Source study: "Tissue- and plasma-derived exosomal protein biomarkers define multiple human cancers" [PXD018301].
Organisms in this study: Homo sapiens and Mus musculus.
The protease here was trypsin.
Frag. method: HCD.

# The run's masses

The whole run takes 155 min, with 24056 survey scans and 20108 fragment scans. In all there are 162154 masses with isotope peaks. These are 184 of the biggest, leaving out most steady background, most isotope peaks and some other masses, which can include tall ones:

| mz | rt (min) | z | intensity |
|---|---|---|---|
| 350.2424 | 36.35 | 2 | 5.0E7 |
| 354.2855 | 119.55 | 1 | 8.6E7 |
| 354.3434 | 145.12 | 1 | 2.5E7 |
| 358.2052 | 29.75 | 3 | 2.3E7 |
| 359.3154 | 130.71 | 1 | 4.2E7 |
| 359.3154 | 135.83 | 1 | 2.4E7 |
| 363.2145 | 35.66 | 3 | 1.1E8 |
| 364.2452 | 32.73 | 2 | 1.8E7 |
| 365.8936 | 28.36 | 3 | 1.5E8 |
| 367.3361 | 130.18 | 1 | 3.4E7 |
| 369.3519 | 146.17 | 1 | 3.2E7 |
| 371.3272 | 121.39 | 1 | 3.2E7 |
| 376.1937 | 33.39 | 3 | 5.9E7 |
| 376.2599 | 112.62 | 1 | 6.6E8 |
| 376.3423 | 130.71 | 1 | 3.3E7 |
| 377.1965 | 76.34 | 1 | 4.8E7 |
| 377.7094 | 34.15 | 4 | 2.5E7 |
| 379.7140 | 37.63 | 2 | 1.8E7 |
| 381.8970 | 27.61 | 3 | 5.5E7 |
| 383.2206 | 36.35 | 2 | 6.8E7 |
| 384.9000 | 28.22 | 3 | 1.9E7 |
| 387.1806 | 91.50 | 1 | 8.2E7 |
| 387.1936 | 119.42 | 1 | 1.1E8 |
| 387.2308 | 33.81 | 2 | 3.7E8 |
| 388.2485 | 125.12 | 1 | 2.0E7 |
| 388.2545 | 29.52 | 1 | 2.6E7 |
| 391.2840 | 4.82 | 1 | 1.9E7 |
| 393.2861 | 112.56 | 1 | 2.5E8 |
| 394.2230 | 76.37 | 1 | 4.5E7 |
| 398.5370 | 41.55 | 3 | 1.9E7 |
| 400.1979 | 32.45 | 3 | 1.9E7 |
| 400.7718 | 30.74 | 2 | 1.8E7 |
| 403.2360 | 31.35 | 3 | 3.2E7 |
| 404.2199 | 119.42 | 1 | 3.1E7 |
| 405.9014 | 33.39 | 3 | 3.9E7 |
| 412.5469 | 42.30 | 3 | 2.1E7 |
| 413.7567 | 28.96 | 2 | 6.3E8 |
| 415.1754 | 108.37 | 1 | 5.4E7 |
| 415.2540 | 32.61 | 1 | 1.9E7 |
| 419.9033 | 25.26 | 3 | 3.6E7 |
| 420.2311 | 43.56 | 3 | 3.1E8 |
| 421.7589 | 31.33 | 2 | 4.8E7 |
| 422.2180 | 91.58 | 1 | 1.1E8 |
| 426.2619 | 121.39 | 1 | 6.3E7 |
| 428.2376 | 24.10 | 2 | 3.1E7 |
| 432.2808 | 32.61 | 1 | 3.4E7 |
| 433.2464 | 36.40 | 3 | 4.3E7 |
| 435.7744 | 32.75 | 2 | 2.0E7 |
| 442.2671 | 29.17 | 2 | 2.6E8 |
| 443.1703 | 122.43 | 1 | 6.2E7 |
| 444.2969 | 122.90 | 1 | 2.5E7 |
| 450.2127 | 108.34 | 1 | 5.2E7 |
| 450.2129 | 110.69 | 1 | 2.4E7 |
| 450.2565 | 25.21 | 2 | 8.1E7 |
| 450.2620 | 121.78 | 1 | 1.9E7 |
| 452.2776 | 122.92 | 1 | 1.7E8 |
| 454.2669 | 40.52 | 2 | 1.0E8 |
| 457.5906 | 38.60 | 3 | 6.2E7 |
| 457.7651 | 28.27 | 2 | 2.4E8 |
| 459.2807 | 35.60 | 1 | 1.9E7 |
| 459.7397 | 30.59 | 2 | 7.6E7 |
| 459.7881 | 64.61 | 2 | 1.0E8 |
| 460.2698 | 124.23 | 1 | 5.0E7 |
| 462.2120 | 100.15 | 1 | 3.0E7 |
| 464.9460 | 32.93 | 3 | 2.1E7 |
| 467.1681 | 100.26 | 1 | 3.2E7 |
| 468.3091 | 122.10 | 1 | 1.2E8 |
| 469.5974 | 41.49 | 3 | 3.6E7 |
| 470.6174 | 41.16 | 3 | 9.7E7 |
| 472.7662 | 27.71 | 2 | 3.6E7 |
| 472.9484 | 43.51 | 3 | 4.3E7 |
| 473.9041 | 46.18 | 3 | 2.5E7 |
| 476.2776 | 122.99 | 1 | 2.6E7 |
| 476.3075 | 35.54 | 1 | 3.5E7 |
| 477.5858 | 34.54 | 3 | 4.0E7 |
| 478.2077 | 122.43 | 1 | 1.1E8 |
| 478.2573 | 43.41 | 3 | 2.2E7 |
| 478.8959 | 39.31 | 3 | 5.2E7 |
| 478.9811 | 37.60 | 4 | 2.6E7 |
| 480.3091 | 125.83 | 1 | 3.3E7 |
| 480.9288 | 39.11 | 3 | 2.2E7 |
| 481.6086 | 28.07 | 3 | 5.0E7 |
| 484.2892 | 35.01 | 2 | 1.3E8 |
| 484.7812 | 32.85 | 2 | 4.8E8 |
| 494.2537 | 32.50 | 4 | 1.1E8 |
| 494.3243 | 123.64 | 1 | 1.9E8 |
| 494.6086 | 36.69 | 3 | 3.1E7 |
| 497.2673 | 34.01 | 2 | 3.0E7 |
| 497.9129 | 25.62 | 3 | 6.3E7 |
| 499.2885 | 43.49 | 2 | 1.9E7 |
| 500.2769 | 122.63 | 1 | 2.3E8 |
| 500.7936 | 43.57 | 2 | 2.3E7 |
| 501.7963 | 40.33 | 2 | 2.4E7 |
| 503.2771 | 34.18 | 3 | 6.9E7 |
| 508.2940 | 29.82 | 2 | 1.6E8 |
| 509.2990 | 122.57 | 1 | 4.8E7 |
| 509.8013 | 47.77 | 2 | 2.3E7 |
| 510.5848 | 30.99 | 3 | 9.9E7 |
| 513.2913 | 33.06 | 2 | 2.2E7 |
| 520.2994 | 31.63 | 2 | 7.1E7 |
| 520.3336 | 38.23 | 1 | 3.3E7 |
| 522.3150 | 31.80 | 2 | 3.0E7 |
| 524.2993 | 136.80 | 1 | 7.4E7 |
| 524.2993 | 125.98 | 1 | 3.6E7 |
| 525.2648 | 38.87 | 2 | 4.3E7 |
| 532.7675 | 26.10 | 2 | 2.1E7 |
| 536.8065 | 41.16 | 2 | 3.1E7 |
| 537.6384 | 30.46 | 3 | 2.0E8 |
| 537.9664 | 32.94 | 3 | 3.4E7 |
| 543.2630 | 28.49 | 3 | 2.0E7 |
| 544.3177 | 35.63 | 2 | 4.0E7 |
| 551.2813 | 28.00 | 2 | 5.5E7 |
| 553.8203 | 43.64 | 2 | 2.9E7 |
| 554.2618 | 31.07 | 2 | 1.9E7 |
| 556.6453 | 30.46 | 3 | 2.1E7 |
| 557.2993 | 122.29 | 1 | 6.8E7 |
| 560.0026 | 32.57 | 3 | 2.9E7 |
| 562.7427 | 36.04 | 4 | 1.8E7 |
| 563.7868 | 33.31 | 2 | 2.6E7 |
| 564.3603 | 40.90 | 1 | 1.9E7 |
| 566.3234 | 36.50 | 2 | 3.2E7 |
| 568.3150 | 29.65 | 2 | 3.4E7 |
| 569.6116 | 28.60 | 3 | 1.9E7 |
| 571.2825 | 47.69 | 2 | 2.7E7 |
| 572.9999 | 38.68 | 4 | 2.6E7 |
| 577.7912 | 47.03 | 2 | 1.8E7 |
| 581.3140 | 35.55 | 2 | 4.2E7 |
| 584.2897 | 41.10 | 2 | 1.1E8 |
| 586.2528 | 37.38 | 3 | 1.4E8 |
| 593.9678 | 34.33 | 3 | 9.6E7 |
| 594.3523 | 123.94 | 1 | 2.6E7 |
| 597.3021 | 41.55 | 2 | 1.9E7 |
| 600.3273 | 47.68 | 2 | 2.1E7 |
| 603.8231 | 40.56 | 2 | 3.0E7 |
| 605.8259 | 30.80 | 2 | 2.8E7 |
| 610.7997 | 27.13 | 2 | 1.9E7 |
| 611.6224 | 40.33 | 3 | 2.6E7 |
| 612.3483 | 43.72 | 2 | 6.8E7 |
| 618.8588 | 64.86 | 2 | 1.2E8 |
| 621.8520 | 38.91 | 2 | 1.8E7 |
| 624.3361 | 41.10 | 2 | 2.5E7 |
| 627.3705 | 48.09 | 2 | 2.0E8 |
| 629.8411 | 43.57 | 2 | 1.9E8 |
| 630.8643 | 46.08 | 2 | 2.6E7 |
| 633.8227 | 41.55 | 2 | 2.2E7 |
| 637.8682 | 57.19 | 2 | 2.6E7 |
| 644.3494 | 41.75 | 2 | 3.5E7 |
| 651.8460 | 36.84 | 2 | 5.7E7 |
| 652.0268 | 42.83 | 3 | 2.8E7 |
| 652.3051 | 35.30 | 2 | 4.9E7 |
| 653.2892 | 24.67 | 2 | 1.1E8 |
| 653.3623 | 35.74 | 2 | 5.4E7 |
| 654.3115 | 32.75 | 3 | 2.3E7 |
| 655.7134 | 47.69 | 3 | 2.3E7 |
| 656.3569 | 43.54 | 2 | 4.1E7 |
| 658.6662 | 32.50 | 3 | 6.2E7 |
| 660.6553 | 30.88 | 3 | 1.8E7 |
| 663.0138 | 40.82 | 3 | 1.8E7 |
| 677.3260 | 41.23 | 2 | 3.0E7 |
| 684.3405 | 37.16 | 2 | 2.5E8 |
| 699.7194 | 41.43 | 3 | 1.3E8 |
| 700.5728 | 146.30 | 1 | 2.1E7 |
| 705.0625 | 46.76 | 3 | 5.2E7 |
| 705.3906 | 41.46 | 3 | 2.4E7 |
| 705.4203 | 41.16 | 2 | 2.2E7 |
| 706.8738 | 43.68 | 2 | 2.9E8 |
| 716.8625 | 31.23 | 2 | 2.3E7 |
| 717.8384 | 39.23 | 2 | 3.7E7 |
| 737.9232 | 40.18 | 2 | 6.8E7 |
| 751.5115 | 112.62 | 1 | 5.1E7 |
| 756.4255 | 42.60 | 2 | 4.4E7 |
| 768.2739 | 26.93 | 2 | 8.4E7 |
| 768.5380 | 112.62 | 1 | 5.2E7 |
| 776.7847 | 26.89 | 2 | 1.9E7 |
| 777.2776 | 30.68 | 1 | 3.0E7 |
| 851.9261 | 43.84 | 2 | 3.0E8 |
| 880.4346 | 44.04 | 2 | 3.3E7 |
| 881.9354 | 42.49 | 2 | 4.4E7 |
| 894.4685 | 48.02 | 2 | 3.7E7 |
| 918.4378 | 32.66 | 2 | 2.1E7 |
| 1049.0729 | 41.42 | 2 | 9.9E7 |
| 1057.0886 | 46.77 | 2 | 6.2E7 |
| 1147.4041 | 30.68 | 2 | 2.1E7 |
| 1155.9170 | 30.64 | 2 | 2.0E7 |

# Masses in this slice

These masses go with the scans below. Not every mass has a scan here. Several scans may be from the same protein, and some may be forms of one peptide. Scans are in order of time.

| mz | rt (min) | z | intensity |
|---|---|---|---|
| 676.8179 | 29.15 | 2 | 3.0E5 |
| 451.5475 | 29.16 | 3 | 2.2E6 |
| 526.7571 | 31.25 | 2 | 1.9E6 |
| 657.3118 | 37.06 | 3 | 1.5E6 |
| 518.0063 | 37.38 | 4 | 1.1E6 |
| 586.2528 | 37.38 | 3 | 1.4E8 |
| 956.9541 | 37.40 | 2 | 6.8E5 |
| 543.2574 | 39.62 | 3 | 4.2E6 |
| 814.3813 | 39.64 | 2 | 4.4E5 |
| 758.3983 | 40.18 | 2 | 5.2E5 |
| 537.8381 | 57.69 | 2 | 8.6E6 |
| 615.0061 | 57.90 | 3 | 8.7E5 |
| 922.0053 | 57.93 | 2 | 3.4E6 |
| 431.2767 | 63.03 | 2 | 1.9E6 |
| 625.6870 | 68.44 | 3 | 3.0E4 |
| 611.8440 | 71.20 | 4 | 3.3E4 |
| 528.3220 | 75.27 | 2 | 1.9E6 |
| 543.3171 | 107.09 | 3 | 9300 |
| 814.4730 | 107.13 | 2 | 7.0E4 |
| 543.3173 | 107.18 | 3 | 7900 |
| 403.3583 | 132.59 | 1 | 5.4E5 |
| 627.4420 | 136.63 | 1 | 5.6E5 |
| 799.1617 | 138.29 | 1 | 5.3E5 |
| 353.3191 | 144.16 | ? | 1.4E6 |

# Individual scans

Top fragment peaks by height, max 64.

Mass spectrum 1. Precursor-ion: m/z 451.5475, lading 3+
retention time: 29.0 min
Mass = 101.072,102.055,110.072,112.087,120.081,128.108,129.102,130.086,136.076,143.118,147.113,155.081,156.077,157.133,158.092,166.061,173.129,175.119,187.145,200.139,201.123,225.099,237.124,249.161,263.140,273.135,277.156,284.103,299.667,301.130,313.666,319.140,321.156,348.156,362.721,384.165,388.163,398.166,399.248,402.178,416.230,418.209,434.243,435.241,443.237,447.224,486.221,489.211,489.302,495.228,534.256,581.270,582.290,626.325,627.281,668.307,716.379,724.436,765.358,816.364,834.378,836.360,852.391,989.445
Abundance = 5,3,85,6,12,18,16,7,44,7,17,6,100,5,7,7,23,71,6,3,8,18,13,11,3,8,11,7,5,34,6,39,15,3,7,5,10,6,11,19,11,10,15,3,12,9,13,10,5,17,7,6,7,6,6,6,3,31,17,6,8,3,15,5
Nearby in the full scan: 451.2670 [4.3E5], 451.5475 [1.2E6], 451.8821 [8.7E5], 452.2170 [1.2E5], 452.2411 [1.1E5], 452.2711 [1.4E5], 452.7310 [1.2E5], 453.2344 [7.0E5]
Potential peptides:
  VTYHSPSYVYH, very high, 99%
Source protein: Env polyprotein (Mela, Q04586, Mus musculus)
Peak identities: 110.07 (immonium H), 136.08 (immonium Y), 156.08 (y1), 173.13 (a2), 201.12 (b2), 225.10 (int HS), 263.14 (int YV), 301.13 (y2-H2O), 319.14 (y2), 348.16 (int PSY), 384.17 (int TYH-H2O), 388.16 (int YHS), 402.18 (int TYH), 418.21 (y3), 447.22 (int PSYV), 486.22 (y8-H2O++), 489.21 (int TYHS), 495.23 (y8++), 581.27 (y4), 627.28 (y10++), 668.31 (y5), 765.36 (y6), 834.38 (y7-H2O), 852.39 (y7), 989.45 (y8)

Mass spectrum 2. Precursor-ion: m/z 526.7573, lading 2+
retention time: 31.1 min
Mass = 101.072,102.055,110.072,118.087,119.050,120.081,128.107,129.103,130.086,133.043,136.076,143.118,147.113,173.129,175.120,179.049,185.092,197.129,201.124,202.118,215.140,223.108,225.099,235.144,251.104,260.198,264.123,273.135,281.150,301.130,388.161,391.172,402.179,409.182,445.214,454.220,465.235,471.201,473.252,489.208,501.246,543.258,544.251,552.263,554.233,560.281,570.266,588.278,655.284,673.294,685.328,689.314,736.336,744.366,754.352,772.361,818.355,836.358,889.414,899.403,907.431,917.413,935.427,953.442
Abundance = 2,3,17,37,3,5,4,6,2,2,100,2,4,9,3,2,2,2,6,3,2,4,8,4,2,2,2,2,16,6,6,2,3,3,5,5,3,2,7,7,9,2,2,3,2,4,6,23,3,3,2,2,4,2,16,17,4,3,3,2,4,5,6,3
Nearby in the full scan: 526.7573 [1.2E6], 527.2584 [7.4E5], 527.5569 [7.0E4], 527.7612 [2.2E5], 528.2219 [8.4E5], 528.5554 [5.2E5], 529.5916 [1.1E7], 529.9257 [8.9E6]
Against scan 1, the neutral mass is about 300.12 Da lighter. Recurring here: that scan's b2. Moved by the same mass: scan 1's y3 to 118.09 (y1 here), y4 to 281.15 (y2 here), y6 to 465.24 (y4 here), y7 to 552.26 (y5 here).
Potential peptides:
  VTYHSPSYV, very high, 99%
Source protein: Env polyprotein (Mela, Q04586, Mus musculus)
Peak identities: 110.07 (immonium H), 118.09 (y1), 136.08 (immonium Y), 173.13 (a2), 185.09 (int SP), 201.12 (b2), 223.11 (int SY-CO), 225.10 (int HS), 251.10 (int SY), 273.14 (int YH-CO), 281.15 (y2), 301.13 (int YH), 388.16 (int YHS), 402.18 (int TYH), 409.18 (int HSPS), 465.24 (y4), 473.25 (a4), 489.21 (int TYHS), 501.25 (b4), 552.26 (y5), 560.28 (a5), 570.27 (b5-H2O), 588.28 (b5), 685.33 (b6), 744.37 (a7), 754.35 (b7-H2O), 772.36 (b7), 907.43 (a8), 917.41 (b8-H2O), 935.43 (b8), 953.44 (y8)

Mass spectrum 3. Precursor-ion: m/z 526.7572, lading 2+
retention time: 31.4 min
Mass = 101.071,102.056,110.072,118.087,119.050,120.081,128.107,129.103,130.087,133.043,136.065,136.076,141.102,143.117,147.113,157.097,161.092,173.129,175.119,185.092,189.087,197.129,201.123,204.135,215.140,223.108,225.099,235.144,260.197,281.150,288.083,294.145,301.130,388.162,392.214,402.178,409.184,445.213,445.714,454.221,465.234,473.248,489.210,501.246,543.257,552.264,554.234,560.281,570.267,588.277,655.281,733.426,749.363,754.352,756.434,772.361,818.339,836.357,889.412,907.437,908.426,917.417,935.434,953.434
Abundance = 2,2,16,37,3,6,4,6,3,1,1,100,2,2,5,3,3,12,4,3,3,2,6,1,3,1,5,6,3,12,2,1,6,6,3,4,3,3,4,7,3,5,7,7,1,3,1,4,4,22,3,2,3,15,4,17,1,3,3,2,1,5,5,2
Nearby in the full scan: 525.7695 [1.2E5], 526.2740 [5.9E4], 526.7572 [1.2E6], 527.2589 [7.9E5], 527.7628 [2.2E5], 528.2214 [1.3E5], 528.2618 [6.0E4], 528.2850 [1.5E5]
The same precursor as scan 2 and at about the same time. The peaks in common include that scan's b5, b7, b8, y1, y2, y4, y5 and y8.
Potential peptides:
  VTYHSPSYV, very high, 99%
Source protein: Env polyprotein (Mela, Q04586, Mus musculus)
Peak identities: 110.07 (immonium H), 118.09 (y1), 136.08 (immonium Y), 157.10 (int SP-CO), 173.13 (a2), 185.09 (int SP), 201.12 (b2), 225.10 (int HS), 281.15 (y2), 301.13 (int YH), 388.16 (int YHS), 402.18 (int TYH), 409.18 (int HSPS), 465.23 (y4), 473.25 (a4), 489.21 (int TYHS), 501.25 (b4), 552.26 (y5), 560.28 (a5), 570.27 (b5-H2O), 588.28 (b5), 754.35 (b7-H2O), 772.36 (b7), 907.44 (a8), 917.42 (b8-H2O), 935.43 (b8), 953.43 (y8)

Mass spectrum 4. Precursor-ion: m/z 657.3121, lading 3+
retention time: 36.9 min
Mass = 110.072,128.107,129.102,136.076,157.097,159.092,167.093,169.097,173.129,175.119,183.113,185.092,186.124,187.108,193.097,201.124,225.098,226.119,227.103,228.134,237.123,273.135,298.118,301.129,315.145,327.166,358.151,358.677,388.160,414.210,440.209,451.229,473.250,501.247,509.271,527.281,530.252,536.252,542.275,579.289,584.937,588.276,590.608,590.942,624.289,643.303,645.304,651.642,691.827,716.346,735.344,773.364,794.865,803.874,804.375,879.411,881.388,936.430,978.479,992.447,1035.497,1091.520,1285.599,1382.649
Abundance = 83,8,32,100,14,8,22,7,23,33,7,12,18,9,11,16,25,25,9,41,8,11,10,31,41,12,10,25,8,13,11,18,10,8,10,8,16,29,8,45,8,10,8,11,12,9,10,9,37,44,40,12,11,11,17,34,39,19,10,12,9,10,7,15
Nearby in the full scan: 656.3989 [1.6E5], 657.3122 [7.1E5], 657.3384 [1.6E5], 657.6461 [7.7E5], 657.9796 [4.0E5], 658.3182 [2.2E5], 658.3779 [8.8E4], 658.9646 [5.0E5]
Potential peptides: no peptide assigned

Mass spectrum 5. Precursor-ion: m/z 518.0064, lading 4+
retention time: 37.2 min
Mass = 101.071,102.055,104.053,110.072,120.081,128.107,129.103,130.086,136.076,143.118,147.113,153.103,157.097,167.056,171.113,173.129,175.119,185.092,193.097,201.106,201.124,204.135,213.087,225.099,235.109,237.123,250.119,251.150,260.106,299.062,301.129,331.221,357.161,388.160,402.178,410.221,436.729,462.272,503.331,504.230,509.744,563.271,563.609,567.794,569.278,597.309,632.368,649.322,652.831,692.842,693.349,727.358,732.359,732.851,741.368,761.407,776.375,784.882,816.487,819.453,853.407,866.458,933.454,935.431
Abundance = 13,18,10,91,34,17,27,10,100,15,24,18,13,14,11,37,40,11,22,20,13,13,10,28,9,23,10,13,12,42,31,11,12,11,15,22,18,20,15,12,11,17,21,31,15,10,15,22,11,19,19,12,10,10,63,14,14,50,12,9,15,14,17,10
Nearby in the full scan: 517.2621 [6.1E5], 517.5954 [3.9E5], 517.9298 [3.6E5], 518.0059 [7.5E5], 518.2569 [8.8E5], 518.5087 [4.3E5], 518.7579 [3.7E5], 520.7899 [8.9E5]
Potential peptides:
  VTYHSPSYVYHQFERR, very high, 99%
Source protein: Env polyprotein (Mela, Q04586, Mus musculus)
Peak identities: 101.07 (immonium Q), 102.06 (immonium E), 110.07 (immonium H), 120.08 (immonium F), 136.08 (immonium Y), 157.10 (int SP-CO), 173.13 (a2), 175.12 (y1), 185.09 (int SP), 201.12 (b2), 225.10 (int HS), 301.13 (int YH), 331.22 (y2), 388.16 (int YHS), 402.18 (int TYH), 436.73 (y6++), 509.74 (y7-NH3++), 567.79 (y8++), 569.28 (y13+++), 649.32 (y9++), 692.84 (y10++), 693.35 (y10++ 13C), 732.36 (y11-H2O++), 732.85 (y11-NH3++), 741.37 (y11++), 776.38 (y12-NH3++), 784.88 (y12++), 853.41 (y13++), 935.43 (b8)

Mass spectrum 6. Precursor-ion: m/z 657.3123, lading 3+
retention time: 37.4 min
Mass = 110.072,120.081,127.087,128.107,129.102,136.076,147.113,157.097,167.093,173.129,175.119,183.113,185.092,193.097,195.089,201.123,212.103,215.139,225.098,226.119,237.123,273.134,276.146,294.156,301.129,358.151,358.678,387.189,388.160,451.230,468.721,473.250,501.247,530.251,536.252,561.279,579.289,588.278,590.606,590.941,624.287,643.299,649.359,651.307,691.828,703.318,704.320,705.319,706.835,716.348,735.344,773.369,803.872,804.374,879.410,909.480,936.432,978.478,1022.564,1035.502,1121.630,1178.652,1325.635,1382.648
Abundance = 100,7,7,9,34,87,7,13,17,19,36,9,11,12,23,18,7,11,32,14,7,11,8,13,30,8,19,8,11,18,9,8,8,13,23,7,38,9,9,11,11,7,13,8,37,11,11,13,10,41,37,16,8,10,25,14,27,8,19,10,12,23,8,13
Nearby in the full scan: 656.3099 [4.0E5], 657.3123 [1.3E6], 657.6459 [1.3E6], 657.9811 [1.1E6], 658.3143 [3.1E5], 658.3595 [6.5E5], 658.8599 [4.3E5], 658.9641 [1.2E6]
Relative to scan 5, this peptide measures about 99.08 Da lighter. Shared peaks include scan 5's b2 and y1. Shifted by that mass, divided by the ion's charge: scan 5's y6++ to 387.19 (y5++ here), y10++ to 643.30 (y9++ here), y11++ to 691.83 (y10++ here), y12++ to 735.34 (y11++ here), y13++ to 803.87 (y12++ here).
Potential peptides:
  VTYHSPSYVYH[Carbamidomethyl]QFER, moderate, 70%
  something unlisted, very low, 30%
Source protein: Env polyprotein (Mela, Q04586, Mus musculus), if the peptide is right
Peak identities: 110.07 (immonium H), 120.08 (immonium F), 136.08 (immonium Y), 157.10 (int SP-CO), 173.13 (a2), 175.12 (y1), 183.11 (b2-H2O), 185.09 (int SP), 201.12 (b2), 225.10 (int HS), 226.12 (y3++), 273.13 (int YH-CO), 301.13 (int YH), 358.15 (int YH[Carbamidomethyl]), 387.19 (y5++), 388.16 (int YHS), 451.23 (y3), 468.72 (y6++), 473.25 (a4), 501.25 (b4), 536.25 (y12+++), 561.28 (y4-H2O), 579.29 (y4), 588.28 (b5), 590.61 (y13+++), 590.94 (y13+++ 13C), 624.29 (y14+++), 643.30 (y9++), 651.31 (precursor-H2O+++), 691.83 (y10++), 735.34 (y11++), 773.37 (y5), 803.87 (y12++), 804.37 (y12++ 13C), 936.43 (y6), 1035.50 (y7), 1382.65 (y10)

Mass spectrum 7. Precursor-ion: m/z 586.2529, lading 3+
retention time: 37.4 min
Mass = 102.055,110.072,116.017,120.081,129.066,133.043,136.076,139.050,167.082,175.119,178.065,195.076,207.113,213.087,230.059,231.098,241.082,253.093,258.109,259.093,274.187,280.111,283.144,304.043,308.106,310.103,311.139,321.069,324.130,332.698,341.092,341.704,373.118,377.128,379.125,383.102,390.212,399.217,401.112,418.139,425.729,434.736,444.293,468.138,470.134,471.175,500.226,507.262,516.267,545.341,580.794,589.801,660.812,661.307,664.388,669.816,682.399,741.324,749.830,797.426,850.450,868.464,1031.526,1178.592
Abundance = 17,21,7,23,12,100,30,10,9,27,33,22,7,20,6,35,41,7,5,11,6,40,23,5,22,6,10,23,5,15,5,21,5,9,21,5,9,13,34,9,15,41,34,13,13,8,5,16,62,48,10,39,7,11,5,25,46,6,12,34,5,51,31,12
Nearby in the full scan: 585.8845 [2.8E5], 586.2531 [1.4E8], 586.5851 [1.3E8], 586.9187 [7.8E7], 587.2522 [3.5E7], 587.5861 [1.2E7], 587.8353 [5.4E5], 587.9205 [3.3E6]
Potential peptides:
  EEC[Carbamidomethyl]C[Carbamidomethyl]FYADHTGLVR, moderate, 75%
  EEC[Carbamidomethyl]C[Carbamidomethyl]FYADHTGIVR, very low, 20%
The sequence fits with Ile and with Leu.
Source protein: Env polyprotein (Mela, Q04586, Mus musculus)
Peak identities for the first candidate: 102.06 (a1), 110.07 (immonium H), 120.08 (immonium F), 133.04 (immonium C(cam)), 136.08 (immonium Y), 175.12 (y1), 231.10 (a2), 241.08 (b2-H2O), 253.09 (int DH), 259.09 (b2), 274.19 (y2), 280.11 (int C[Carbamidomethyl]F-CO), 283.14 (int FY-CO), 308.11 (int C[Carbamidomethyl]F), 311.14 (int FY), 321.07 (int C[Carbamidomethyl]C[Carbamidomethyl]), 324.13 (int ADH), 332.70 (y6-H2O++), 341.70 (y6++), 390.21 (y7-H2O++), 399.22 (y7++), 401.11 (b3-H2O), 425.73 (y8-H2O++), 434.74 (y8++), 444.29 (y4), 468.14 (int C[Carbamidomethyl]C[Carbamidomethyl]F), 500.23 (y12+++), 507.26 (y9-H2O++), 516.27 (y9++), 545.34 (y5), 580.79 (y10-H2O++), 589.80 (y10++), 660.81 (y11-H2O++), 661.31 (y11-NH3++), 664.39 (y6-H2O), 669.82 (y11++), 682.40 (y6), 741.32 (y12-NH3++), 749.83 (y12++), 797.43 (y7), 850.45 (y8-H2O), 868.46 (y8), 1031.53 (y9), 1178.59 (y10)

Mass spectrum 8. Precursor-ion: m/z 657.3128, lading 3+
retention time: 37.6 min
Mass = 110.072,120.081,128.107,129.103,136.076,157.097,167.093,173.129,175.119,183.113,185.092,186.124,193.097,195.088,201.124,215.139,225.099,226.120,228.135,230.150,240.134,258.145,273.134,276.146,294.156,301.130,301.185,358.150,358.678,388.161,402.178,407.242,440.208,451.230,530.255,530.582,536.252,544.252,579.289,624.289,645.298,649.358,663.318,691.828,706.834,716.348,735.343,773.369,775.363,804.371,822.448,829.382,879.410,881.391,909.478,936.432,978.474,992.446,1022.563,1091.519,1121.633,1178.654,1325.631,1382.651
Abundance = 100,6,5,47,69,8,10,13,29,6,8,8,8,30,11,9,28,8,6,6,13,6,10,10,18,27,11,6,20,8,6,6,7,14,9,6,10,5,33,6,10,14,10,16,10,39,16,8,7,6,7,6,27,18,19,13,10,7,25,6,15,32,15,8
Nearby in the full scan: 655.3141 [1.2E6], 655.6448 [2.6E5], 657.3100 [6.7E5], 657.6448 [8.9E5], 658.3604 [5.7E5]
Potential peptides:
  [Carbamidomethyl]-VTYHSPSYVYHQFER, moderate, 70%
  something unlisted, very low, 30%
Source protein: Env polyprotein (Mela, Q04586, Mus musculus), if the peptide is right
Peak identities: 110.07 (immonium H), 120.08 (immonium F), 129.10 (a1), 136.08 (immonium Y), 157.10 (b1), 175.12 (y1), 185.09 (int SP), 225.10 (int HS), 226.12 (y3++), 230.15 (a2), 240.13 (b2-H2O), 258.15 (b2), 273.13 (int YH-CO), 301.13 (int YH), 358.68 (y5++), 388.16 (int YHS), 402.18 (int TYH), 440.21 (y6++), 451.23 (y3), 579.29 (y4), 645.30 (b5), 663.32 (y10++), 706.83 (y11++), 716.35 (y5), 775.36 (y12++), 829.38 (b7), 879.41 (y6), 978.47 (y7), 992.45 (b8), 1091.52 (b9), 1325.63 (y10)

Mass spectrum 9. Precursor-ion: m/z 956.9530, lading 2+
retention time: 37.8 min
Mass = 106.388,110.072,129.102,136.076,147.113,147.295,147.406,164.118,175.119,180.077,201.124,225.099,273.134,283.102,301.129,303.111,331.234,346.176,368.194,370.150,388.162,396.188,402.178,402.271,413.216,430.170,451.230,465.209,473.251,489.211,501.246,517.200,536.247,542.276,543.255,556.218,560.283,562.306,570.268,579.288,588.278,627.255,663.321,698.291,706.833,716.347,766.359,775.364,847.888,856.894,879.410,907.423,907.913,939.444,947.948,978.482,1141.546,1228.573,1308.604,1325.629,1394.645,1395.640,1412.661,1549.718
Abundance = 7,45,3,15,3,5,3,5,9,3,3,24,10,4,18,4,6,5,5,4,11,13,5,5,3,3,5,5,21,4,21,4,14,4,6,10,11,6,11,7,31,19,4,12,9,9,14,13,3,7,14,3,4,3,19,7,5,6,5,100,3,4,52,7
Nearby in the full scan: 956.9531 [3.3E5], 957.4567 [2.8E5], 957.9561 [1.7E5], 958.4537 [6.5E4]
Against scan 5, the neutral mass is about 156.11 Da lighter. Shared peaks include that scan's b2 and y1. Shifted by that mass, divided by the ion's charge: scan 5's y11++ to 663.32 (y10++ here), y12++ to 706.83 (y11++ here), y13++ to 775.36 (y12++ here).
Potential peptides:
  VTYHSPSYVYHQFER, very high, 99%
Source protein: Env polyprotein (Mela, Q04586, Mus musculus)
Peak identities: 110.07 (immonium H), 136.08 (immonium Y), 175.12 (y1), 201.12 (b2), 225.10 (int HS), 273.13 (int YH-CO), 301.13 (int YH), 346.18 (b3-H2O), 370.15 (int YHS-H2O), 388.16 (int YHS), 402.18 (int TYH), 451.23 (y3), 473.25 (a4), 489.21 (int TYHS), 501.25 (b4), 560.28 (a5), 570.27 (b5-H2O), 579.29 (y4), 588.28 (b5), 663.32 (y10++), 706.83 (y11++), 716.35 (y5), 766.36 (y12-H2O++), 775.36 (y12++), 847.89 (y13-H2O++), 856.89 (y13++), 879.41 (y6), 907.42 (y14++), 947.95 (precursor-H2O++), 978.48 (y7), 1141.55 (y8), 1228.57 (y9), 1308.60 (y10-NH3), 1325.63 (y10), 1394.65 (y11-H2O), 1395.64 (y11-NH3), 1412.66 (y11), 1549.72 (y12)

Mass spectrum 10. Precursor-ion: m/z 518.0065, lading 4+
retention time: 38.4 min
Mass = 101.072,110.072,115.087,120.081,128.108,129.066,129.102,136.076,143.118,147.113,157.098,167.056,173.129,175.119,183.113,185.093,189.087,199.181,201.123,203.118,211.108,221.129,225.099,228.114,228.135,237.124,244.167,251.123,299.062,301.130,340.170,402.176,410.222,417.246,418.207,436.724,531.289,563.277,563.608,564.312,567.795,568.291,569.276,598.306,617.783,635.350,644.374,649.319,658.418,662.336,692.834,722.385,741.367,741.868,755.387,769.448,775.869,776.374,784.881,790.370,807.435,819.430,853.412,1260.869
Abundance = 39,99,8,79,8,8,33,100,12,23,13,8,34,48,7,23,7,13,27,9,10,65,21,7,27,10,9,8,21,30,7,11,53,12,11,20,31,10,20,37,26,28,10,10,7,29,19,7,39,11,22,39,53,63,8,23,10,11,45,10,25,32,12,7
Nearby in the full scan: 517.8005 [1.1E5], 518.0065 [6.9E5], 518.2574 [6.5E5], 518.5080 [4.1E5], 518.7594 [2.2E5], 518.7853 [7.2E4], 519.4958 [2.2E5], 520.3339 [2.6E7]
Same precursor as scan 5. Recurring here: that scan's y6++, y8++, y9++, y10++, y11++, y12++, y13++ and y13+++.
Potential peptides:
  VTYHSPSYVYHQFERR, very high, 99%
Source protein: Env polyprotein (Mela, Q04586, Mus musculus)
Peak identities: 101.07 (immonium Q), 110.07 (immonium H), 120.08 (immonium F), 136.08 (immonium Y), 157.10 (int SP-CO), 173.13 (a2), 175.12 (y1), 183.11 (b2-H2O), 185.09 (int SP), 201.12 (b2), 203.12 (y4+++), 225.10 (int HS), 251.12 (b4++), 301.13 (int YH), 402.18 (int TYH), 436.72 (y6++), 567.80 (y8++), 569.28 (y13+++), 649.32 (y9++), 692.83 (y10++), 741.37 (y11++), 741.87 (y11++ 13C), 775.87 (y12-H2O++), 776.37 (y12-NH3++), 784.88 (y12++), 853.41 (y13++)

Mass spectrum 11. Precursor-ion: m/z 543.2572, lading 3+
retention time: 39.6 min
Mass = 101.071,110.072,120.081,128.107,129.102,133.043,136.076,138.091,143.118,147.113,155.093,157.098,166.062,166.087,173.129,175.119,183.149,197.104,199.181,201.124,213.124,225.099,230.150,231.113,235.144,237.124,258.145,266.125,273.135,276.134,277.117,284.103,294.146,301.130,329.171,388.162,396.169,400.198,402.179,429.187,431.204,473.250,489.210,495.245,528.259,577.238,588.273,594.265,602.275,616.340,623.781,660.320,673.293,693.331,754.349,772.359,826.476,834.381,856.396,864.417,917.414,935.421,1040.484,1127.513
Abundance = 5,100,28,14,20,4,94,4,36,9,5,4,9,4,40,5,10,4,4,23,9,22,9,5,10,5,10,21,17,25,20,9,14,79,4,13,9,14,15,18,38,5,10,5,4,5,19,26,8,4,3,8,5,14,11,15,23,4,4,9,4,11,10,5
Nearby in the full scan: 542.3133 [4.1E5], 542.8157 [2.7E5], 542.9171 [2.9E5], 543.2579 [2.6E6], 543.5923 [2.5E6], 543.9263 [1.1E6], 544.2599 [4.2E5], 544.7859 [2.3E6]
Compared with scan 1, the neutral mass is about 275.13 Da heavier. The peaks in common include scan 1's b2. Moved by the same mass: scan 1's y1 to 431.20 (y3 here), y2 to 594.27 (y4 here), y3 to 693.33 (y5 here), y4 to 856.40 (y6 here), y6 to 1040.48 (y8 here).
Potential peptides:
  VTYHSPSYVYHQF, very high, 99%
Source protein: Env polyprotein (Mela, Q04586, Mus musculus)
Peak identities: 101.07 (immonium Q), 110.07 (immonium H), 120.08 (immonium F), 136.08 (immonium Y), 166.09 (y1), 173.13 (a2), 197.10 (int HS-CO), 201.12 (b2), 225.10 (int HS), 266.13 (int HQ), 273.14 (int YH-CO), 276.13 (y2-H2O), 277.12 (y2-NH3), 294.15 (y2), 301.13 (int YH), 388.16 (int YHS), 400.20 (int VYH), 402.18 (int TYH), 429.19 (int YHQ), 431.20 (y3), 489.21 (int TYHS), 528.26 (int VYHQ), 577.24 (y4-NH3), 588.27 (b5), 594.27 (y4), 623.78 (y10-H2O++), 693.33 (y5), 754.35 (b7-H2O), 772.36 (b7), 856.40 (y6), 917.41 (b8-H2O), 935.42 (b8), 1040.48 (y8), 1127.51 (y9)

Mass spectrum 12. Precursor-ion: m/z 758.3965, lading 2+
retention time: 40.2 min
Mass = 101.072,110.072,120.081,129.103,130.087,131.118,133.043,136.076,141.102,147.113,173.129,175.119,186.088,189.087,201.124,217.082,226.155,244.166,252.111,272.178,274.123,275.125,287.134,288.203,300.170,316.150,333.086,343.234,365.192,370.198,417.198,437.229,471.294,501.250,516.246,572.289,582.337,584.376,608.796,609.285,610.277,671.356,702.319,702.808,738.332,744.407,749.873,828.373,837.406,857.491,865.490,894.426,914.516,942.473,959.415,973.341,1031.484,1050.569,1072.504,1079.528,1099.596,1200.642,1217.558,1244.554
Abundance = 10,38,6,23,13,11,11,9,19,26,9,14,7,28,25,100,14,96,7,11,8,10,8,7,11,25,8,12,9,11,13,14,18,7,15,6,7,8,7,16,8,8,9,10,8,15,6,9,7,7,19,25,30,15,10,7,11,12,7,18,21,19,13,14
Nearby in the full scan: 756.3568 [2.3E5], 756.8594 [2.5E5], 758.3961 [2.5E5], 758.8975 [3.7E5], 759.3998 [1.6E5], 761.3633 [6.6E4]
Potential peptides:
  SEVTGQGLC[Carbamidomethyl]IGAVPK, very high, 99%
Source protein: Env polyprotein (Mela, Q04586, Mus musculus)
Peak identities: 101.07 (immonium Q), 129.10 (y1-H2O), 130.09 (y1-NH3), 133.04 (immonium C(cam)), 147.11 (y1), 173.13 (int VT-CO), 186.09 (int GQ), 189.09 (a2), 201.12 (int VT), 217.08 (b2), 226.16 (y2-H2O), 244.17 (y2), 274.12 (int LC[Carbamidomethyl]), 287.13 (int TGQ), 316.15 (b3), 343.23 (y3), 417.20 (b4), 471.29 (y5), 584.38 (y6), 744.41 (y7), 857.49 (y8), 914.52 (y9), 1099.60 (y11), 1200.64 (y12)

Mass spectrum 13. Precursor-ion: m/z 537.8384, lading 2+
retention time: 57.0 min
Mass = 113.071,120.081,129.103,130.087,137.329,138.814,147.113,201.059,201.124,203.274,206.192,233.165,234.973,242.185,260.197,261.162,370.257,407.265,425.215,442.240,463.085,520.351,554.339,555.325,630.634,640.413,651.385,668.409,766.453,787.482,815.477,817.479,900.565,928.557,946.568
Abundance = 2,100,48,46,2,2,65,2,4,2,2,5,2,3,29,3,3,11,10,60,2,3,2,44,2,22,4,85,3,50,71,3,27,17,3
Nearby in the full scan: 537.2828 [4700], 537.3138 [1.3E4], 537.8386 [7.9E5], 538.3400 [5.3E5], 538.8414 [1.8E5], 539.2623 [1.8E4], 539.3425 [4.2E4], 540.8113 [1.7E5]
Potential peptides:
  RGLDLLFLK, very high, 99%
Source protein: Env polyprotein (Mela, Q04586, Mus musculus) (or a close relative)
Peak identities: 120.08 (immonium F), 129.10 (y1-H2O), 130.09 (y1-NH3), 147.11 (y1), 233.17 (int LF-CO), 242.19 (y2-H2O), 260.20 (y2), 261.16 (int LF), 407.27 (y3), 425.22 (b4-NH3), 442.24 (b4), 520.35 (y4), 555.33 (b5), 640.41 (a6), 651.39 (b6-NH3), 668.41 (b6), 787.48 (a7), 815.48 (b7), 900.57 (a8), 928.56 (b8)

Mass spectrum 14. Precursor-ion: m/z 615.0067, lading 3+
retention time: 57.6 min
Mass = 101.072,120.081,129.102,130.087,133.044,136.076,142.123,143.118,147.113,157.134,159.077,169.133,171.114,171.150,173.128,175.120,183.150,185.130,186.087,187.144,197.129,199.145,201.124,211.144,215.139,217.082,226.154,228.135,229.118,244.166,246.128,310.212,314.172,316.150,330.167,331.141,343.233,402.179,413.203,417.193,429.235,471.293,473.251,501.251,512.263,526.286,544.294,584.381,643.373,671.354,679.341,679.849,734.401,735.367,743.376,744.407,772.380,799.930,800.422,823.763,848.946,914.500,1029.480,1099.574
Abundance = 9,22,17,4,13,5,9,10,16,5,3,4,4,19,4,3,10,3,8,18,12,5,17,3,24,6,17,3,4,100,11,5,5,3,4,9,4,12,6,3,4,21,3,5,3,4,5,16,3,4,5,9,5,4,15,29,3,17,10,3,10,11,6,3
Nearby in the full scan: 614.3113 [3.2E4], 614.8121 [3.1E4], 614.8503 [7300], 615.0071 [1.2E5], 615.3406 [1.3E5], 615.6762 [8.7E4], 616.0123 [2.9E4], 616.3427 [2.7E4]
Against scan 12, this peptide measures about 327.22 Da heavier. The peaks in common include that scan's y1, y2, y3, y5, y6, y9 and y11. Moved by the same mass: that scan's b2 to 544.29 (b5 here), b3 to 643.37 (b6 here), b4 to 744.41 (b7 here).
Potential peptides:
  LTLSEVTGQGLC[Carbamidomethyl]IGAVPK, very high, 99%
Source protein: Env polyprotein (Mela, Q04586, Mus musculus)
Peak identities: 101.07 (immonium Q), 129.10 (y1-H2O), 130.09 (y1-NH3), 133.04 (immonium C(cam)), 143.12 (int GL-CO), 147.11 (y1), 159.08 (int TG), 171.11 (int GL), 173.13 (int LS-CO), 186.09 (int GQ), 187.14 (a2), 197.13 (b2-H2O), 201.12 (int LS), 215.14 (b2), 217.08 (int SE), 226.15 (y2-H2O), 228.14 (int GAV), 229.12 (int EV), 244.17 (y2), 310.21 (b3-H2O), 316.15 (int SEV), 330.17 (int LSE), 331.14 (int GLC[Carbamidomethyl]), 343.23 (y3), 402.18 (int C[Carbamidomethyl]IGA), 429.24 (int LSEV), 471.29 (y5), 526.29 (b5-H2O), 544.29 (b5), 584.38 (y6), 643.37 (b6), 744.41 (b7), 914.50 (y9), 1099.57 (y11)

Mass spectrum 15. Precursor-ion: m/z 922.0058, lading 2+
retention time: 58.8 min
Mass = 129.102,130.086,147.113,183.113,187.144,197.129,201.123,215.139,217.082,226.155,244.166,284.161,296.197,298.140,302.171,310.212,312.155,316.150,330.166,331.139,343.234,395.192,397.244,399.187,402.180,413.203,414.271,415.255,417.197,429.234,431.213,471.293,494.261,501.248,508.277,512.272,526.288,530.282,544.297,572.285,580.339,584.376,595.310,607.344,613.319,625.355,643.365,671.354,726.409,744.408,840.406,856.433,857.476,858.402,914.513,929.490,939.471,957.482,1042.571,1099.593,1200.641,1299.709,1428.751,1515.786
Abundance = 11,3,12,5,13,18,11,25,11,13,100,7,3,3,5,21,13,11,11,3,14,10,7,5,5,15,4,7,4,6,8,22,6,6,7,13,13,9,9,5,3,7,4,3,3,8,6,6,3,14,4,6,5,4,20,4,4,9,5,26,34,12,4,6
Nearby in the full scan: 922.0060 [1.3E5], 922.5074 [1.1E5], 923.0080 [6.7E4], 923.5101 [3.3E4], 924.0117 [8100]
Same neutral mass as scan 14, at another charge. The peaks in common include scan 14's b6, b7, y1, y2, y3, y5, y6 and y9.
Potential peptides:
  LTLSEVTGQGLC[Carbamidomethyl]IGAVPK, very high, 99%
Source protein: Env polyprotein (Mela, Q04586, Mus musculus)
Peak identities: 129.10 (y1-H2O), 130.09 (y1-NH3), 147.11 (y1), 183.11 (int LS-H2O), 187.14 (a2), 197.13 (b2-H2O), 201.12 (int LS), 215.14 (b2), 217.08 (int SE), 226.16 (y2-H2O), 244.17 (y2), 284.16 (int TLS-H2O), 298.14 (int SEV-H2O), 302.17 (int TLS), 310.21 (b3-H2O), 312.16 (int LSE-H2O), 316.15 (int SEV), 330.17 (int LSE), 343.23 (y3), 397.24 (b4-H2O), 402.18 (int C[Carbamidomethyl]IGA), 414.27 (y4), 415.26 (b4), 417.20 (int SEVT), 429.23 (int LSEV), 431.21 (int TLSE), 471.29 (y5), 526.29 (b5-H2O), 544.30 (b5), 584.38 (y6), 625.36 (b6-H2O), 643.37 (b6), 726.41 (b7-H2O), 744.41 (b7), 914.51 (y9), 929.49 (b9), 1042.57 (y10), 1099.59 (b11), 1200.64 (y12), 1299.71 (y13), 1428.75 (y14), 1515.79 (y15)

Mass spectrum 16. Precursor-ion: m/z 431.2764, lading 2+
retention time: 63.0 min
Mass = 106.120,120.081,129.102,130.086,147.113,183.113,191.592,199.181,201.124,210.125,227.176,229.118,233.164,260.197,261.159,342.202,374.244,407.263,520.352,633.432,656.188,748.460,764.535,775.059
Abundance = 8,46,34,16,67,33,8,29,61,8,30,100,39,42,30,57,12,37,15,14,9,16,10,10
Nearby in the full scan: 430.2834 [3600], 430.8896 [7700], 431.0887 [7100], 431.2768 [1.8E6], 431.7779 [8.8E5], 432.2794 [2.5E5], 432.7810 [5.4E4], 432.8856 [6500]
Compared with scan 13, this peptide measures about 213.12 Da lighter. Recurring here: that scan's y1, y2, y3 and y4. Shifted by that mass: scan 13's b4 to 229.12 (b2 here), b5 to 342.20 (b3 here).
Potential peptides:
  LDLLFLK, very high, 99%
Source protein: Env polyprotein (Mela, Q04586, Mus musculus) (or a close relative)
Peak identities: 120.08 (immonium F), 129.10 (y1-H2O), 130.09 (y1-NH3), 147.11 (y1), 199.18 (int LL-CO), 201.12 (a2), 227.18 (int LL), 229.12 (b2), 233.16 (int LF-CO), 260.20 (y2), 261.16 (int LF), 342.20 (b3), 374.24 (int LLF), 407.26 (y3), 520.35 (y4), 633.43 (y5), 748.46 (y6)

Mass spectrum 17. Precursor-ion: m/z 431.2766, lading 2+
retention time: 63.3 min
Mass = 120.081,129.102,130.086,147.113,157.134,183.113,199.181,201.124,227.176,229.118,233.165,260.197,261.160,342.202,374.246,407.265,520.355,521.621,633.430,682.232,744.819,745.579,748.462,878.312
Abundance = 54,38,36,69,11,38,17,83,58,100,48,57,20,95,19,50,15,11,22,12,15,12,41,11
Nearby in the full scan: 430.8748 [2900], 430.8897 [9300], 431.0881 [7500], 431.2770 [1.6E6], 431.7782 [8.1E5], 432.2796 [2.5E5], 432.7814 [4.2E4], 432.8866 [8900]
Same precursor as scan 16 and at about the same time. Shared peaks include scan 16's b2, b3, y1, y2, y3, y4, y5 and y6.
Potential peptides:
  LDLLFLK, very high, 99%
Source protein: Env polyprotein (Mela, Q04586, Mus musculus) (or a close relative)
Peak identities: 120.08 (immonium F), 129.10 (y1-H2O), 130.09 (y1-NH3), 147.11 (y1), 199.18 (int LL-CO), 201.12 (a2), 227.18 (int LL), 229.12 (b2), 233.17 (int LF-CO), 260.20 (y2), 261.16 (int LF), 342.20 (b3), 374.25 (int LLF), 407.27 (y3), 520.36 (y4), 633.43 (y5), 748.46 (y6)

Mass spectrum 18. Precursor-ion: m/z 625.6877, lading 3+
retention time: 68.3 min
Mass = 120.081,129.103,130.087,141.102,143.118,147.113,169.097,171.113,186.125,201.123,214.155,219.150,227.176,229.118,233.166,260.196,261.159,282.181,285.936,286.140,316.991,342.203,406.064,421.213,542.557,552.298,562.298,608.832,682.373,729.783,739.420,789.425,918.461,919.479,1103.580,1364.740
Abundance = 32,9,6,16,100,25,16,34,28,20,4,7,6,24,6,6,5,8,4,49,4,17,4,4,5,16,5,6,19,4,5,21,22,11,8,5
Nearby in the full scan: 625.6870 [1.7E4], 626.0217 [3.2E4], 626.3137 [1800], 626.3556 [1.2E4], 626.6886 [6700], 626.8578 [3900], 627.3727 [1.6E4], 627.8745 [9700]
Potential peptides:
  GLDLLFLK[Carbamidomethyl]EGGLC[Carbamidomethyl]AALK, moderate, 70%
  something unlisted, very low, 30%
Source protein: Env polyprotein (Mela, Q04586, Mus musculus) (or a close relative), if the peptide is right
Peak identities: 120.08 (immonium F), 129.10 (y1-H2O), 130.09 (y1-NH3), 143.12 (a2), 147.11 (y1), 171.11 (b2), 201.12 (int LD-CO), 227.18 (int LL), 229.12 (int LD), 233.17 (int LF-CO), 260.20 (y2), 261.16 (int LF), 286.14 (b3), 342.20 (int LDL), 552.30 (y10++), 562.30 (y5), 608.83 (y11++), 682.37 (y12++), 789.43 (y8), 918.46 (y9), 1103.58 (y10)

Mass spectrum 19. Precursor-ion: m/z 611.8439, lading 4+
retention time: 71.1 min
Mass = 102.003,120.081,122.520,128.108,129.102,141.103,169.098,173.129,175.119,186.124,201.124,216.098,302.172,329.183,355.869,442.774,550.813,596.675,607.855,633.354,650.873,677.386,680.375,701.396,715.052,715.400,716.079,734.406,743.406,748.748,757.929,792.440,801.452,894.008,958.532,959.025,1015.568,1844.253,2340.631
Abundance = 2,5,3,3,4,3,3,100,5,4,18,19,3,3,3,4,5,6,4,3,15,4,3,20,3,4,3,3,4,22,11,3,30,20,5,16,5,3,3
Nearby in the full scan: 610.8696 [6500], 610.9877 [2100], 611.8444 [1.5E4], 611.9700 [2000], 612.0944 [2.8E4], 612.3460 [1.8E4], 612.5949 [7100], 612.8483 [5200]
Potential peptides:
  SITNLEK[Carbamidomethyl]SLTSLSEVVLQNRR, moderate, 70%
  something unlisted, very low, 30%
Source protein: Env polyprotein (Mela, Q04586, Mus musculus), if the peptide is right
Peak identities: 173.13 (a2), 175.12 (y1), 201.12 (b2), 216.10 (int TN), 302.17 (b3), 329.18 (int ITN), 442.77 (y7++), 550.81 (y9++), 650.87 (y11++), 701.40 (y12++), 748.75 (y19+++), 757.93 (y13++), 792.44 (y14-H2O++), 801.45 (y14++), 894.01 (y15++), 958.53 (y16++)

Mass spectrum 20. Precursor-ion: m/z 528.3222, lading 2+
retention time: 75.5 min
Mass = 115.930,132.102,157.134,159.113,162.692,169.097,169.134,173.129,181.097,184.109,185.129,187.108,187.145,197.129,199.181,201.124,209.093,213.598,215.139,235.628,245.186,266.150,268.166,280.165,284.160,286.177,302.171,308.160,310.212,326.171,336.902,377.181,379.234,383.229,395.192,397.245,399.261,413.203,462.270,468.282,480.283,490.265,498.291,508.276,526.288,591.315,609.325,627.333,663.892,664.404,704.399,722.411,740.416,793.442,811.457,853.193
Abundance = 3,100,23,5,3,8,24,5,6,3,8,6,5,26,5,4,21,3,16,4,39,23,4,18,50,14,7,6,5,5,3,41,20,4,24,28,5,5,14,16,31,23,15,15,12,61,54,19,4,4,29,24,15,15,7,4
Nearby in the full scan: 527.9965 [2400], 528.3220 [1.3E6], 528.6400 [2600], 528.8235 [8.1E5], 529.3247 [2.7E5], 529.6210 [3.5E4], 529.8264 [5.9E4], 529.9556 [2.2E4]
Potential peptides:
  EPVSLTLALL, very high, 99%
Source protein: Env polyprotein (Mela, Q04586, Mus musculus) (or a close relative)
Peak identities: 132.10 (y1), 209.09 (b2-H2O), 245.19 (y2), 266.15 (int PVS-H2O), 268.17 (int TLA-H2O), 284.16 (int PVS), 286.18 (int TLA), 302.17 (int SLT), 308.16 (b3-H2O), 326.17 (b3), 395.19 (b4-H2O), 397.25 (int PVSL), 399.26 (int LTLA), 413.20 (b4), 498.29 (a5), 508.28 (b5-H2O), 526.29 (b5), 609.33 (b6-H2O), 627.33 (b6), 722.41 (b7-H2O), 740.42 (b7), 793.44 (b8-H2O), 811.46 (b8)

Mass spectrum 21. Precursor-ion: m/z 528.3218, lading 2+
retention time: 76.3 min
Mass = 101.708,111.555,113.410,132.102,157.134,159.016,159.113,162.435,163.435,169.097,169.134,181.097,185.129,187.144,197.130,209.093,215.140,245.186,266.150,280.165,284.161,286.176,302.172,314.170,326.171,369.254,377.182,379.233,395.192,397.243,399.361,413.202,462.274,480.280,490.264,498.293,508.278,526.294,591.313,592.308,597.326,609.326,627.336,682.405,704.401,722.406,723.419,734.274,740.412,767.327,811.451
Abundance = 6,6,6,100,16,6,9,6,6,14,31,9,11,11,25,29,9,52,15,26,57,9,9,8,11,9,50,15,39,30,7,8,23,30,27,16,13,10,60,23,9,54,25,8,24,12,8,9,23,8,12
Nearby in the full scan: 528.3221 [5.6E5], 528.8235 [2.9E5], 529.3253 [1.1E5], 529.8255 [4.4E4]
Same precursor as scan 20. The peaks in common include that scan's b3, b4, b5, b6, b7, b8, y1 and y2.
Potential peptides:
  EPVSLTLALL, very high, 99%
Source protein: Env polyprotein (Mela, Q04586, Mus musculus) (or a close relative)
Peak identities: 132.10 (y1), 209.09 (b2-H2O), 245.19 (y2), 266.15 (int PVS-H2O), 284.16 (int PVS), 286.18 (int TLA), 302.17 (int SLT), 326.17 (b3), 395.19 (b4-H2O), 397.24 (int PVSL), 413.20 (b4), 498.29 (a5), 508.28 (b5-H2O), 526.29 (b5), 609.33 (b6-H2O), 627.34 (b6), 722.41 (b7-H2O), 740.41 (b7), 811.45 (b8)

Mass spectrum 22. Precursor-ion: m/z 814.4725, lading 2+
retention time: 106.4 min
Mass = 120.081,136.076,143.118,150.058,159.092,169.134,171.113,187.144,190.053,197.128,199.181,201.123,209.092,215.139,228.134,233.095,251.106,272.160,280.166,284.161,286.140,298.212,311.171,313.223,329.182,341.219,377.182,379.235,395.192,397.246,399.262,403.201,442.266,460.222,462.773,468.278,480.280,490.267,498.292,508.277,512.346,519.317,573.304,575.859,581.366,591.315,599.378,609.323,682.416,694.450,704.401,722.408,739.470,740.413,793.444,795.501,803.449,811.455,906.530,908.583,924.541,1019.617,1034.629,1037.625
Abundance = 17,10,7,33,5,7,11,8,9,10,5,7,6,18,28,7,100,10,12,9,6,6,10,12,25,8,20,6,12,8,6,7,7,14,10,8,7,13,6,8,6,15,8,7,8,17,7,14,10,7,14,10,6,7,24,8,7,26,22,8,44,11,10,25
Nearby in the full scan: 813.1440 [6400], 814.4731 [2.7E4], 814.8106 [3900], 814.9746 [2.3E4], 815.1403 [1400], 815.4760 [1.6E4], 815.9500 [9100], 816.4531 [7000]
Against scan 20, this peptide measures about 572.30 Da heavier. Recurring here: scan 20's b7 and b8. Shifted by that mass: that scan's y1 to 704.40 (y7 here).
Potential peptides:
  EPVSLTLALLLGGLTM, high, 90%
Source protein: Env polyprotein (Mela, Q04586, Mus musculus) (or a close relative)
Peak identities: 143.12 (int LG-CO), 150.06 (y1), 169.13 (int PV-CO), 171.11 (int LG), 187.14 (int LT-CO), 197.13 (int PV), 201.12 (int SL), 209.09 (b2-H2O), 215.14 (int LT), 228.13 (int LGG), 233.10 (y2-H2O), 251.11 (y2), 272.16 (int GLT), 284.16 (int PVS), 298.21 (int LAL), 329.18 (int GGLT), 341.22 (int LLGG), 395.19 (b4-H2O), 397.25 (int PVSL), 399.26 (int LTLA), 403.20 (y4-H2O), 460.22 (y5-H2O), 498.29 (int PVSLT), 508.28 (b5-H2O), 573.30 (y6-H2O), 591.32 (y6), 609.32 (b6-H2O), 704.40 (y7), 722.41 (b7-H2O), 740.41 (b7), 793.44 (b8-H2O), 811.46 (b8), 906.53 (b9-H2O), 924.54 (b9), 1019.62 (b10-H2O), 1037.63 (b10)

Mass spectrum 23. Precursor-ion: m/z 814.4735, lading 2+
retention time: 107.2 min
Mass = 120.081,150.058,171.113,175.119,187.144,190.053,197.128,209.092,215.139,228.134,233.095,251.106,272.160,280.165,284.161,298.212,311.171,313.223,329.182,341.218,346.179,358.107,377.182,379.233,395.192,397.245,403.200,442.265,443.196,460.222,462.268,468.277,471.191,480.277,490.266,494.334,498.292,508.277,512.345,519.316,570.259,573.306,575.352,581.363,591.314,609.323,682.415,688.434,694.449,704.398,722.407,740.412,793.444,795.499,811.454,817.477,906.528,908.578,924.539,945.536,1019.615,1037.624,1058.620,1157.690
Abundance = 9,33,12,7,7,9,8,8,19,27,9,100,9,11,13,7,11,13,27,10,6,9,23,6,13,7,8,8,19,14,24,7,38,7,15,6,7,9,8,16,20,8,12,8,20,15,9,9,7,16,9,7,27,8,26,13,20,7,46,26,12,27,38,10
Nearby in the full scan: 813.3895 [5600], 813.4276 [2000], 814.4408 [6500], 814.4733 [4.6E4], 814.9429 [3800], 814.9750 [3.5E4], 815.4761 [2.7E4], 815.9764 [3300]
The same precursor as scan 22. Recurring here: that scan's b7, b8, b9, b10, y1, y2, y6 and y7.
Potential peptides:
  EPVSLTLALLLGGLTM, high, 90%
Source protein: Env polyprotein (Mela, Q04586, Mus musculus) (or a close relative)
Peak identities: 150.06 (y1), 171.11 (int LG), 187.14 (int LT-CO), 197.13 (int PV), 209.09 (b2-H2O), 215.14 (int LT), 228.13 (int LGG), 233.10 (y2-H2O), 251.11 (y2), 272.16 (int GLT), 284.16 (int PVS), 298.21 (int LAL), 329.18 (int GGLT), 341.22 (int LLGG), 346.18 (y3-H2O), 395.19 (b4-H2O), 397.25 (int PVSL), 403.20 (y4-H2O), 460.22 (y5-H2O), 498.29 (int PVSLT), 508.28 (b5-H2O), 573.31 (y6-H2O), 591.31 (y6), 609.32 (b6-H2O), 704.40 (y7), 722.41 (b7-H2O), 740.41 (b7), 793.44 (b8-H2O), 811.45 (b8), 817.48 (y8), 906.53 (b9-H2O), 924.54 (b9), 1019.62 (b10-H2O), 1037.62 (b10)

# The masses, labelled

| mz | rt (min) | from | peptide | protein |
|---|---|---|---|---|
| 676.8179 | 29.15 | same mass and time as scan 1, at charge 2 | VTYHSPSYVYH | Mela |
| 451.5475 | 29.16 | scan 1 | VTYHSPSYVYH | Mela |
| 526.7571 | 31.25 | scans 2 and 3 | VTYHSPSYV | Mela |
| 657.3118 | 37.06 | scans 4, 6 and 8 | [Carbamidomethyl]-VTYHSPSYVYHQFER (uncertain) | Mela, if the peptide is right |
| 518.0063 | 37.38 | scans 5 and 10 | VTYHSPSYVYHQFERR | Mela |
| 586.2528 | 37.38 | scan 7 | EEC[Carbamidomethyl]C[Carbamidomethyl]FYADHTGLVR (I or L uncertain) | Mela |
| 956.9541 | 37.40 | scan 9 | VTYHSPSYVYHQFER | Mela |
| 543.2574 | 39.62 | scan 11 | VTYHSPSYVYHQF | Mela |
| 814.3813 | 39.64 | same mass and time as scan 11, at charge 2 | VTYHSPSYVYHQF | Mela |
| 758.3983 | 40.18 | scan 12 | SEVTGQGLC[Carbamidomethyl]IGAVPK | Mela |
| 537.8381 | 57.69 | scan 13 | RGLDLLFLK | Mela (or a close relative) |
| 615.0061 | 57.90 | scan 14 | LTLSEVTGQGLC[Carbamidomethyl]IGAVPK | Mela |
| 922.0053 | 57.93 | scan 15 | LTLSEVTGQGLC[Carbamidomethyl]IGAVPK | Mela |
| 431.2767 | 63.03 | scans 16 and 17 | LDLLFLK | Mela (or a close relative) |
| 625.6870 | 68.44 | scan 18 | GLDLLFLK[Carbamidomethyl]EGGLC[Carbamidomethyl]AALK (uncertain) | Mela (or a close relative), if the peptide is right |
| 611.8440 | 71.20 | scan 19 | SITNLEK[Carbamidomethyl]SLTSLSEVVLQNRR (uncertain) | Mela, if the peptide is right |
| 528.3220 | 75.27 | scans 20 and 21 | EPVSLTLALL | Mela (or a close relative) |
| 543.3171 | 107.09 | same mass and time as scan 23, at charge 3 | EPVSLTLALLLGGLTM | Mela (or a close relative) |
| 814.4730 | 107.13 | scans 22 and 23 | EPVSLTLALLLGGLTM | Mela (or a close relative) |
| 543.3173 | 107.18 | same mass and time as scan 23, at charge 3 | EPVSLTLALLLGGLTM | Mela (or a close relative) |
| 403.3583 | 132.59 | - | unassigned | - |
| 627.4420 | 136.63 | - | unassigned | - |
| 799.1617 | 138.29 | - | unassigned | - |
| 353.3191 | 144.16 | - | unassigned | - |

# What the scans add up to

- Scans 1, 2, 3, 5, 7, 9, 10, 11, 12, 13, 14, 15, 16, 17, 20, 21, 22 and 23: 12 peptides of Env polyprotein (Mela, Q04586, Mus musculus). These scans cover residues 375-392, 450-465, 471-486, 543-551 and 561-574 of its 669 residues. 4 of the peptides could also come from a close relative. Scans 6, 8, 18 and 19 may belong here too.